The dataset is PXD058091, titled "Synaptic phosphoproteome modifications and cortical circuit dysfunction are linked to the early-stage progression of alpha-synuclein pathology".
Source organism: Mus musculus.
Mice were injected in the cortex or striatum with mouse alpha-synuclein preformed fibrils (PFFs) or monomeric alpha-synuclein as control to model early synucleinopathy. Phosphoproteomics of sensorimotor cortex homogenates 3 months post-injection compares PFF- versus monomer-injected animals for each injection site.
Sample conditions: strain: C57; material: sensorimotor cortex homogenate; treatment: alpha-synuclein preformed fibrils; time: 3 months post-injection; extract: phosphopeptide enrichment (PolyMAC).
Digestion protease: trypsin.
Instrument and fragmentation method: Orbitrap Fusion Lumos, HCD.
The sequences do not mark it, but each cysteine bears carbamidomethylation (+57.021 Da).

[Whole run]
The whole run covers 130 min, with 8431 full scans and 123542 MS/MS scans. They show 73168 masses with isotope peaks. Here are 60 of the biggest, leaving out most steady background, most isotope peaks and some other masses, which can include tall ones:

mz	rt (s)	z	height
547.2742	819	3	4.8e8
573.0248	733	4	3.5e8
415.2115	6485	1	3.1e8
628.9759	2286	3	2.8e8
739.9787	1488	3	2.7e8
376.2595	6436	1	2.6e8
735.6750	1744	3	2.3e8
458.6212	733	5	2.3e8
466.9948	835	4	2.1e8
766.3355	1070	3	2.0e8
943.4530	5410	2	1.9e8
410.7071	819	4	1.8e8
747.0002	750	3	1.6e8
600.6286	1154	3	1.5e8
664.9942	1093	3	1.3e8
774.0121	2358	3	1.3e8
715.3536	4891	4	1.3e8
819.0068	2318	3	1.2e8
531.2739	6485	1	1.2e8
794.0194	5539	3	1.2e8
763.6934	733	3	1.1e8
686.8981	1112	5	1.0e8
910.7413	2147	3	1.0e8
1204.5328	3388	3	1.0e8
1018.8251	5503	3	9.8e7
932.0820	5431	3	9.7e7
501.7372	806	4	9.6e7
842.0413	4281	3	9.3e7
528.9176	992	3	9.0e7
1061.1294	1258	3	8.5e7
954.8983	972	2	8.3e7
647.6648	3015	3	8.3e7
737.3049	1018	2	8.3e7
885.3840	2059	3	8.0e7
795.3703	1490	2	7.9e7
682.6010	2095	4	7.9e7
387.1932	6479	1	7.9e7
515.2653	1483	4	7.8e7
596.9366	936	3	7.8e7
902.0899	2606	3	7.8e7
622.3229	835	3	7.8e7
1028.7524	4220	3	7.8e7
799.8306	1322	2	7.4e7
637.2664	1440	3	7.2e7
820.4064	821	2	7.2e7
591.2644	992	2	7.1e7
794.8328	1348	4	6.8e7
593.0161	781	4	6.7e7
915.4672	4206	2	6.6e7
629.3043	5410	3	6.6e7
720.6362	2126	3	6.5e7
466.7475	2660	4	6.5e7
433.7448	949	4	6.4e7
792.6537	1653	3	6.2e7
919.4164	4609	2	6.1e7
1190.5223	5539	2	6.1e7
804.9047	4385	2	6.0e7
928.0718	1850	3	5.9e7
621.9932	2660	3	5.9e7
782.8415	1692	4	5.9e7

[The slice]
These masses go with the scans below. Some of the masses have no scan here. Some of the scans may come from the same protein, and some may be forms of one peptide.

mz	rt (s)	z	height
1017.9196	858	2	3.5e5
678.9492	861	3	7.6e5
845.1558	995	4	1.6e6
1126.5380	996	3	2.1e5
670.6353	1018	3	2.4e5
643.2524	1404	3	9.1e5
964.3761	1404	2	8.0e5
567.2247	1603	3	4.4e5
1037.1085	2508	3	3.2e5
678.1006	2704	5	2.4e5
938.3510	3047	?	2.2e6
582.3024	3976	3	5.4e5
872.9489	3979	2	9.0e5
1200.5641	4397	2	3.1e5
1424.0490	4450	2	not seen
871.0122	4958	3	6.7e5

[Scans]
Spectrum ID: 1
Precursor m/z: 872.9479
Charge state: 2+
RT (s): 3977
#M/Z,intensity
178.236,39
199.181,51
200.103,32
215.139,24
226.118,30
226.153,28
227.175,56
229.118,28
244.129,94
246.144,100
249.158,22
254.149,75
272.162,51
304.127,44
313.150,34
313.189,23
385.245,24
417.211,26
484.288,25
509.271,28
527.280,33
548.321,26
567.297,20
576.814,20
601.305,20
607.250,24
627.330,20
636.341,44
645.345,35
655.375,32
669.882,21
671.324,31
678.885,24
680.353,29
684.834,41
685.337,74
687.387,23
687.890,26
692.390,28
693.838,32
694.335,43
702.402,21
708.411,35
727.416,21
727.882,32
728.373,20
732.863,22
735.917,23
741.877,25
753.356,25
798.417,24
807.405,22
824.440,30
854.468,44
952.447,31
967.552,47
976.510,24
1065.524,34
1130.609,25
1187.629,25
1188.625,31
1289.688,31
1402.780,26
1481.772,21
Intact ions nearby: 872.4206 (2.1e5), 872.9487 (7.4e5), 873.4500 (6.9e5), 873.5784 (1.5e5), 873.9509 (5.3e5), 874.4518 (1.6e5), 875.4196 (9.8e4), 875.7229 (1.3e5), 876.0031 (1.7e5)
Annotation: 246.144 is y2; 244.129 is b2; 254.149 is int. GTL-H2O; 685.337 is b12-NH3++; 227.175 is int. LL; 199.181 is int. LL-CO; 272.162 is int. GTL; 967.552 is b9-H3PO4; 854.468 is b8-H3PO4; 694.335 is b12++ isotope; 684.834 is b12-H2O++; 1065.524 is b9; 313.150 is b3-H3PO4; 527.280 is b5-H3PO4; 655.375 is b6-H3PO4; 693.838 is b12++; 200.103 is int. AQ; 952.447 is b8; 1188.625 is b11-H3PO4 isotope; 226.118 is b2-H2O; 680.353 is y6; 229.118 is y2-NH3; 1187.629 is b11-H3PO4; 741.877 is b13-NH3++; 753.356 is b6; 484.288 is b9-H3PO4++; 1130.609 is b10-H3PO4; 215.139 is int. LT; 385.245 is int. GTLL; 607.250 is b5-H2O; 798.417 is b14-NH3++; 313.189 is int. AQL; 702.402 is y13-H3PO4++
Sequences that fit: {"KDS[Phospho]LTKAQLYGTLLN": "90%", "KDSLT[Phospho]KAQLYGTLLN": "10%"}

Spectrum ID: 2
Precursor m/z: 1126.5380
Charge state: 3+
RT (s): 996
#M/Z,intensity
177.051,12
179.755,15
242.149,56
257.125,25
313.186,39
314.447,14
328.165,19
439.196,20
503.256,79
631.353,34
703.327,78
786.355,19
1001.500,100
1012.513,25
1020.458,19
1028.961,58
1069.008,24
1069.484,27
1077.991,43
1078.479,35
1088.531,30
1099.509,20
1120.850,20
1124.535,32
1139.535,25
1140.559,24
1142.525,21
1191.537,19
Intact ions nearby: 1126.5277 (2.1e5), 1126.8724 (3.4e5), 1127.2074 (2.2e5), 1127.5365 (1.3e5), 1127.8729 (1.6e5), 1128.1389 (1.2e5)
Annotation: 1001.500 is y10; 503.256 is y5; 242.149 is b2; 313.186 is b3; 631.353 is y6; 1088.531 is y11; 257.125 is int. QQ; 1120.850 is parent-NH3+++
Sequences that fit: {"IQAQQQATKPSKEVSGPNETS[Phospho]SPGSEKPSGSR": "20%", "IQAQQQATKPSKEVS[Phospho]GPNETSSPGSEKPSGSR": "10%", "IQAQQQATKPS[Phospho]KEVSGPNETSSPGSEKPSGSR": "10%", "IQAQQQATKPSKEVSGPNETSS[Phospho]PGSEKPSGSR": "5%"}

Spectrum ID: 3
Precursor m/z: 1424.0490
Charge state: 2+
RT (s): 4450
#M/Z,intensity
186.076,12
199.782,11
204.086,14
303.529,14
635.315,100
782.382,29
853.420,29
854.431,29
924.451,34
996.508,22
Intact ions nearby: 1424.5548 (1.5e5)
Annotation: 635.315 is y5; 924.451 is y8; 782.382 is y6; 853.420 is y7; 854.431 is y7 isotope
Sequences that fit: {"AQNS[Phospho]TDS[Phospho]AAEEEEEAEAAAFPEAYR via the M+1 peak": "25%", "AQNST[Phospho]DS[Phospho]AAEEEEEAEAAAFPEAYR via the M+1 peak": "15%", "AQNS[Phospho]T[Phospho]DSAAEEEEEAEAAAFPEAYR via the M+1 peak": "15%"}

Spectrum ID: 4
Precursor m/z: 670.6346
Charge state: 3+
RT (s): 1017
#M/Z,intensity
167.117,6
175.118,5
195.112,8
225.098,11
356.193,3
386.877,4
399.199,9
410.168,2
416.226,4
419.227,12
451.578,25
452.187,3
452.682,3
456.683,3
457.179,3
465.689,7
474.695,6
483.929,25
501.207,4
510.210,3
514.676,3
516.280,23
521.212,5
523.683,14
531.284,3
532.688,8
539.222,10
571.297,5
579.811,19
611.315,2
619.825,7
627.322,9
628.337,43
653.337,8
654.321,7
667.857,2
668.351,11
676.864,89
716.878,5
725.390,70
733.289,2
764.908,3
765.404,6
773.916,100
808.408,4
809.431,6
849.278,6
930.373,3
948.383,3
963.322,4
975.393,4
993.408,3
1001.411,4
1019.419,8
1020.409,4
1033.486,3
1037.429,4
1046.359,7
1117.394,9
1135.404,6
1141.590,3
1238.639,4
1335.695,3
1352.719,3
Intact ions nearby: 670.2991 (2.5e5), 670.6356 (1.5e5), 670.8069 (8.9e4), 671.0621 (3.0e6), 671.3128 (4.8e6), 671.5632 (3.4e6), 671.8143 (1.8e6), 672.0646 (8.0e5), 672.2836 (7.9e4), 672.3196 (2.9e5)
Annotation: 539.222 is b4; 399.199 is y4-NH3; 175.118 is y1; 521.212 is b4-H2O; 416.226 is y4; 975.393 is y9
Sequences that fit: {"DEFFNRKPSATY[Phospho]GSGPR via the M+1 peak": "20%", "DEFFNRKPS[Phospho]ATYGSGPR via the M+1 peak": "10%", "DEFFNRKPSAT[Phospho]YGSGPR via the M+1 peak": "5%"}

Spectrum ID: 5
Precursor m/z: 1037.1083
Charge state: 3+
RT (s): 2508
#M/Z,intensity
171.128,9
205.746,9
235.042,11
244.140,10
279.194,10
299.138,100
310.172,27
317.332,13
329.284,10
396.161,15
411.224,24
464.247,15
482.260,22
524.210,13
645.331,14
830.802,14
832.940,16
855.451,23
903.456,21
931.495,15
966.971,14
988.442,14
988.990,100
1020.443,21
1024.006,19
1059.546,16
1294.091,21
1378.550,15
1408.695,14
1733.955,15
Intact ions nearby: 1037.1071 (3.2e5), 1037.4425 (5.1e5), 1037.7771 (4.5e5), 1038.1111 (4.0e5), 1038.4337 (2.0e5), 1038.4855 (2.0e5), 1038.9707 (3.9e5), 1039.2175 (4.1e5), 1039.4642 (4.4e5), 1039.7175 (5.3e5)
Annotation: 299.138 is a2; 310.172 is y2; 411.224 is y3; 855.451 is y7; 482.260 is y4; 903.456 is y17-H3PO4++; 464.247 is y4-H2O; 1408.695 is y13-H3PO4; 645.331 is y5
Sequences that fit: {"YYGGGGGGGAAGGGS[Phospho]PGDKAEGRAS[Phospho]PLYATYK": "50%", "YY[Phospho]GGGGGGGAAGGGSPGDKAEGRAS[Phospho]PLYATYK": "5%"}

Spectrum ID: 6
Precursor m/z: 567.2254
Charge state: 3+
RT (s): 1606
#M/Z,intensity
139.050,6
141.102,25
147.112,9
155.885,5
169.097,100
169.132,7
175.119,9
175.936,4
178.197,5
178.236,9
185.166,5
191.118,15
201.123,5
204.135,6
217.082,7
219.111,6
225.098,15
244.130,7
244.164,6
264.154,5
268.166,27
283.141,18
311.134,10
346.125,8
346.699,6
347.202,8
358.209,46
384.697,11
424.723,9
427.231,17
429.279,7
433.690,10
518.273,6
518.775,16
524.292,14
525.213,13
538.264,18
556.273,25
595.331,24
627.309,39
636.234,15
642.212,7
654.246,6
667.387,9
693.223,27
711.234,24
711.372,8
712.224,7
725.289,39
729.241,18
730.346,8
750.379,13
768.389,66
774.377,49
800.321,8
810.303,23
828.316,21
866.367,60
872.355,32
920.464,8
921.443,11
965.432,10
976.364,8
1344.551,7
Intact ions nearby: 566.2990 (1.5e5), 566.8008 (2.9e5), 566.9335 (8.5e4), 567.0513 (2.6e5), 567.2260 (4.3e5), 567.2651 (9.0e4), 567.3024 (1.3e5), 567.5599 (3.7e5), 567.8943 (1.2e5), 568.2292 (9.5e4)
Annotation: 774.377 is y8-H3PO4; 358.209 is y4; 627.309 is y7-H3PO4; 725.289 is y7; 872.355 is y8; 556.273 is y6-H3PO4; 711.234 is b7-H2O; 810.303 is b8-H2O; 828.316 is b8; 729.241 is b7; 427.231 is y5-H3PO4; 636.234 is y6-H2O; 525.213 is y5; 147.112 is y1; 730.346 is b8-H3PO4; 800.321 is a8; 712.224 is b7-NH3; 642.212 is b6; 244.130 is b2; 204.135 is y2; 654.246 is y6
Sequences that fit: {"KDS[Phospho]GSSSVFAES[Phospho]PGGK": "45%", "KDSGS[Phospho]SSVFAES[Phospho]PGGK": "40%", "KDSGSS[Phospho]SVFAES[Phospho]PGGK": "10%"}

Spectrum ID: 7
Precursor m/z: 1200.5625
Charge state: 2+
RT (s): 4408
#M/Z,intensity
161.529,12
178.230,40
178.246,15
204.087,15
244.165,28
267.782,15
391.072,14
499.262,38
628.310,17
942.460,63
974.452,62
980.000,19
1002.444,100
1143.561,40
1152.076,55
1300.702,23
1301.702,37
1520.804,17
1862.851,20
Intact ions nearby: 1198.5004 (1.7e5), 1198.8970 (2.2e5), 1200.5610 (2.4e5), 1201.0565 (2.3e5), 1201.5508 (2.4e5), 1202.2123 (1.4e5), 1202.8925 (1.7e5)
Annotation: 1002.444 is b8; 974.452 is a8; 499.262 is b4; 1301.702 is y12-H3PO4 isotope; 244.165 is y2; 1300.702 is y12-H3PO4; 628.310 is b5
Sequences that fit: {"RQVDEGMWPPPNNLLNQS[Phospho]PK": "60%"}

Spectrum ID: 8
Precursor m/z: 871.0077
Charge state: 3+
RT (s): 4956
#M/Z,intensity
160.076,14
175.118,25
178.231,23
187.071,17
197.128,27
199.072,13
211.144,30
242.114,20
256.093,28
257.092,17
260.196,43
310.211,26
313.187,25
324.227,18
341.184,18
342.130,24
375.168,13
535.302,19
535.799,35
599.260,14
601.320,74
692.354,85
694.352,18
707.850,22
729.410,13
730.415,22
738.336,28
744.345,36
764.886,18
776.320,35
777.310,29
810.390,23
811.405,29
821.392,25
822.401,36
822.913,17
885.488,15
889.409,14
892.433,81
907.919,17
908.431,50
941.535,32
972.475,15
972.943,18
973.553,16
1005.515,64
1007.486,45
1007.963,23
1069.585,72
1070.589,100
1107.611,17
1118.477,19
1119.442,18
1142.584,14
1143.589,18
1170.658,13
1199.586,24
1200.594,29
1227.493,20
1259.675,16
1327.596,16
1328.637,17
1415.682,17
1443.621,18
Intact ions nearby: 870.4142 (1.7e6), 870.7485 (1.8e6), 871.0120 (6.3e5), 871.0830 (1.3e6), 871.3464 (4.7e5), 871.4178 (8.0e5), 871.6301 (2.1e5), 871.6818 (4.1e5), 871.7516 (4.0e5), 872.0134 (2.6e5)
Annotation: 692.354 is y5; 892.433 is y7; 1005.515 is y8; 1200.594 is y10 isotope; 256.093 is b3-H3PO4; 175.118 is y1; 821.392 is y6; 1199.586 is y10; 707.850 is y12++; 1143.589 is y9 isotope; 907.919 is y16++; 187.071 is b2; 1142.584 is y9
Sequences that fit: {"ADS[Phospho]FS[Phospho]EGDDLSQGHLAEPCFLR": "85%"}

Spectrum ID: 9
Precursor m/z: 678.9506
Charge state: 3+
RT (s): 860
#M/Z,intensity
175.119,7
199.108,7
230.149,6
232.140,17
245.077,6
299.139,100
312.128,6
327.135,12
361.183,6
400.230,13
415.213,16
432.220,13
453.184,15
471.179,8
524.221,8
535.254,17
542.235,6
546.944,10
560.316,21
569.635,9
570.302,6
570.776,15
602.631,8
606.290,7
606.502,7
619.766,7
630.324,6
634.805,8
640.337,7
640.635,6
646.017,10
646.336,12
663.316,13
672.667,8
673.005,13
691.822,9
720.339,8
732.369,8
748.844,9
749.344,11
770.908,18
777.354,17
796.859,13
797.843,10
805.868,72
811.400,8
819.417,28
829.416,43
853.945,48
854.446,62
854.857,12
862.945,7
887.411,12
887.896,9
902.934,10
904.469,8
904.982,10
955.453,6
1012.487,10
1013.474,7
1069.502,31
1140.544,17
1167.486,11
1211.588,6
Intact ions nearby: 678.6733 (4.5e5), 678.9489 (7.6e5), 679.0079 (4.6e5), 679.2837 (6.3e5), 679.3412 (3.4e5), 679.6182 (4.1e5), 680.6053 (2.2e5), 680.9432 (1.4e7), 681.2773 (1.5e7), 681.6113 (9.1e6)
Annotation: 299.139 is a2; 805.868 is y21-H3PO4++; 829.416 is y8; 1069.502 is y12-H3PO4; 560.316 is y5; 535.254 is y12-H3PO4++; 777.354 is y20-H3PO4++; 232.140 is y2; 1140.544 is y13-H3PO4; 415.213 is y8++; 570.776 is y13-H3PO4++; 663.316 is y16-H3PO4++; 432.220 is y4; 327.135 is b2; 854.857 is y21++; 887.411 is y22-H3PO4++; 1167.486 is y12; 749.344 is y19-H3PO4++ isotope; 797.843 is y19++; 1012.487 is y11-H3PO4; 691.822 is y17-H3PO4++; 748.844 is y19-H3PO4++; 634.805 is y15-H3PO4++; 720.339 is y18-H3PO4++; 732.369 is y7; 811.400 is y8-H2O; 619.766 is y13++; 606.290 is y14-H3PO4++; 175.119 is y1; 955.453 is y10-H3PO4; 361.183 is y3; 1211.588 is y14-H3PO4
Sequences that fit: {"YYGGGGGGGAAGGGS[Phospho]PGDKAEGR": "99%"}

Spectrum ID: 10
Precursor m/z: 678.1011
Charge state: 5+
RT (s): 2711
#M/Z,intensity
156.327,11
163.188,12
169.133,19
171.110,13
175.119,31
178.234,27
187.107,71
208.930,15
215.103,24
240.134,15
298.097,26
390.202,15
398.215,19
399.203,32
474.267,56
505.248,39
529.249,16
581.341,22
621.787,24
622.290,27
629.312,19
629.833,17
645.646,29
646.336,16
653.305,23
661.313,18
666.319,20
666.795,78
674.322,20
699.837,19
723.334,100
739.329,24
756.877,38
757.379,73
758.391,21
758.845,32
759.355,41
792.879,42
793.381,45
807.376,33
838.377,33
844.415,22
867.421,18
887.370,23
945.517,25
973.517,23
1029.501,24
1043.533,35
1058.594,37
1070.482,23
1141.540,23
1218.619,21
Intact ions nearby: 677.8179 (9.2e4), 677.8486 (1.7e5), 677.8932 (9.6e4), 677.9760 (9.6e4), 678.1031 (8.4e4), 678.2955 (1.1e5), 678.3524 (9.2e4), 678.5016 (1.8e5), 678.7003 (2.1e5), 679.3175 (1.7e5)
Annotation: 723.334 is y11++; 666.795 is y10++; 505.248 is y8++; 807.376 is y13++; 399.203 is y6++; 758.845 is y12++; 175.119 is y1; 887.370 is b15++; 398.215 is b4; 390.202 is b11+++
Sequences that fit: {"SGPRPPYKGDIY[Phospho]CSDPALYCPDEREHAR": "40%", "SGPRPPY[Phospho]KGDIYCSDPALYCPDEREHAR": "30%", "SGPRPPYKGDIYCS[Phospho]DPALYCPDEREHAR": "15%"}

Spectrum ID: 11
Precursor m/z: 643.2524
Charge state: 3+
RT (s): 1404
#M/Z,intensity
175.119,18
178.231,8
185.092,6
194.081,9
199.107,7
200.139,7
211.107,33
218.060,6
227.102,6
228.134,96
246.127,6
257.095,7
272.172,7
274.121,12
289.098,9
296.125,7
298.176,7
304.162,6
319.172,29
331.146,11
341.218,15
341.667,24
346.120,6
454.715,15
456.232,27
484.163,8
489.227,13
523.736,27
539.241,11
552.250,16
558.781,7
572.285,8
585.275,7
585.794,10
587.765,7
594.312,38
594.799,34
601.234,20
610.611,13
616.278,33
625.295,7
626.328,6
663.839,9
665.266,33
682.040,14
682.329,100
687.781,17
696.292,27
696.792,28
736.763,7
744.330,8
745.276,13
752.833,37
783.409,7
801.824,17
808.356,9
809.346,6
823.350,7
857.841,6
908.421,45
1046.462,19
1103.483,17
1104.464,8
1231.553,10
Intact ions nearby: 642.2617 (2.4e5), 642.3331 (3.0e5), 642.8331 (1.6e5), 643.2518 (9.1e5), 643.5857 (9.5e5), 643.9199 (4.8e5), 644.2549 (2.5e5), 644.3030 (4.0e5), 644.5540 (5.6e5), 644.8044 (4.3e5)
Annotation: 682.329 is y6; 228.134 is b2; 908.421 is y8; 665.266 is y13-H3PO4++; 211.107 is b2-NH3; 319.172 is y3; 456.232 is y4; 341.667 is y6++; 601.234 is y11-H3PO4++; 175.119 is y1; 801.824 is y15-H3PO4++; 454.715 is y8++; 341.218 is b3; 489.227 is y9-H3PO4++; 745.276 is y14-H3PO4++; 274.121 is int. LC; 331.146 is int. LCG; 289.098 is int. CGA; 200.139 is a2; 585.275 is y5; 199.107 is int. PE-CO; 227.102 is int. PE; 218.060 is int. CG; 246.127 is int. LC-CO; 346.120 is int. CGAG
Sequences that fit: {"VQLCGAGS[Phospho]S[Phospho]PEPEHGSR": "99%"}

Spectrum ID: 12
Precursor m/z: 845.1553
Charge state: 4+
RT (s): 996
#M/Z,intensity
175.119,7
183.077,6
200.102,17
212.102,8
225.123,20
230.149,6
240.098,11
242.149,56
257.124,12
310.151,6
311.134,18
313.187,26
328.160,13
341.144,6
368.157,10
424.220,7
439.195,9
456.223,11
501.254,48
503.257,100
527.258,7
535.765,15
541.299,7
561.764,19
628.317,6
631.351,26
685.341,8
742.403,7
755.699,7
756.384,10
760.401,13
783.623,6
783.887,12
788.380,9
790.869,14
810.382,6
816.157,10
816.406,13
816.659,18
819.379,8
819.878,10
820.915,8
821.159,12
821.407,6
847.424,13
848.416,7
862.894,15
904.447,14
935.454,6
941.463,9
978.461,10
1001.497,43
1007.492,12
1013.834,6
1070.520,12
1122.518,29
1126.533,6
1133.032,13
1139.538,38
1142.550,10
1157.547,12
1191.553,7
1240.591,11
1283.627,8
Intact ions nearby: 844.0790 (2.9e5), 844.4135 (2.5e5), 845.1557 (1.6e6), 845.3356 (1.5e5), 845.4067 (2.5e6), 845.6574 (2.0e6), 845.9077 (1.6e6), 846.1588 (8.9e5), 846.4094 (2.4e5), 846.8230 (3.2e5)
Annotation: 503.257 is y5; 242.149 is b2; 501.254 is y10++; 1001.497 is y10; 631.351 is y6; 313.187 is b3; 225.123 is b2-NH3; 200.102 is int. QA; 535.765 is y11-H3PO4++; 904.447 is y9; 847.424 is y8; 328.160 is int. QAQ; 760.401 is y7; 257.124 is int. QQ; 1157.547 is y12-H3PO4; 1070.520 is y11-H3PO4; 456.223 is int. QAQQ; 212.102 is int. PN; 541.299 is int. PSKEV; 424.220 is y8++; 175.119 is y1; 230.149 is int. TK; 1126.533 is parent+++; 341.144 is int. PNE
Sequences that fit: {"IQAQQQATKPSKEVSGPNETSS[Phospho]PGSEKPSGSR": "90%"}

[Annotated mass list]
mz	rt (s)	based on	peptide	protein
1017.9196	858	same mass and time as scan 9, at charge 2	YYGGGGGGGAAGGGS[Phospho]PGDKAEGR	Begain
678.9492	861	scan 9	YYGGGGGGGAAGGGS[Phospho]PGDKAEGR	Begain
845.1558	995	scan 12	IQAQQQATKPSKEVSGPNETSS[Phospho]PGSEKPSGSR	Srcin1
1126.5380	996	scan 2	IQAQQQATKPSKEVSGPNETS[Phospho]SPGSEKPSGSR (only a guess)	Srcin1, if the peptide is right
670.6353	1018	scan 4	DEFFNRKPSATY[Phospho]GSGPR via the M+1 peak (only a guess)	Begain, if the peptide is right
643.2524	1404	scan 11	VQLCGAGS[Phospho]S[Phospho]PEPEHGSR	Begain
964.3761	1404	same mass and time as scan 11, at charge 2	VQLCGAGS[Phospho]S[Phospho]PEPEHGSR	Begain
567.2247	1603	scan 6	KDS[Phospho]GSSSVFAES[Phospho]PGGK (site uncertain)	Srcin1
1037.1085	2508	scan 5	YYGGGGGGGAAGGGS[Phospho]PGDKAEGRAS[Phospho]PLYATYK (uncertain)	Begain, if the peptide is right
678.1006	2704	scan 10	SGPRPPYKGDIY[Phospho]CSDPALYCPDEREHAR (site uncertain)	Begain
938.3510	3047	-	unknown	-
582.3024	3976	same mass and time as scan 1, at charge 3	KDS[Phospho]LTKAQLYGTLLN (site uncertain)	Begain
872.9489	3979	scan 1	KDS[Phospho]LTKAQLYGTLLN (site uncertain)	Begain
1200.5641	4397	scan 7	RQVDEGMWPPPNNLLNQS[Phospho]PK (uncertain)	Srcin1, if the peptide is right
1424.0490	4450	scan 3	AQNS[Phospho]TDS[Phospho]AAEEEEEAEAAAFPEAYR via the M+1 peak (only a guess)	Begain, if the peptide is right
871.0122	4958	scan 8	ADS[Phospho]FS[Phospho]EGDDLSQGHLAEPCFLR	Begain

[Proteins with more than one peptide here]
- Scans 1, 8, 9, 10 and 11: 5 peptides of Brain-enriched guanylate kinase-associated protein (Begain, Q68EF6). These scans cover residues 216-243, 449-471, 481-502, 533-549 and 586-600 of its 600 residues. Scans 3, 4 and 5 may belong here too.
- Scans 6 and 12: 2 peptides of SRC kinase signaling inhibitor 1 (Srcin1, Q9QWI6). These scans cover residues 577-592 and 1201-1232 of its 1250 residues. Scans 2 and 7 may belong here too.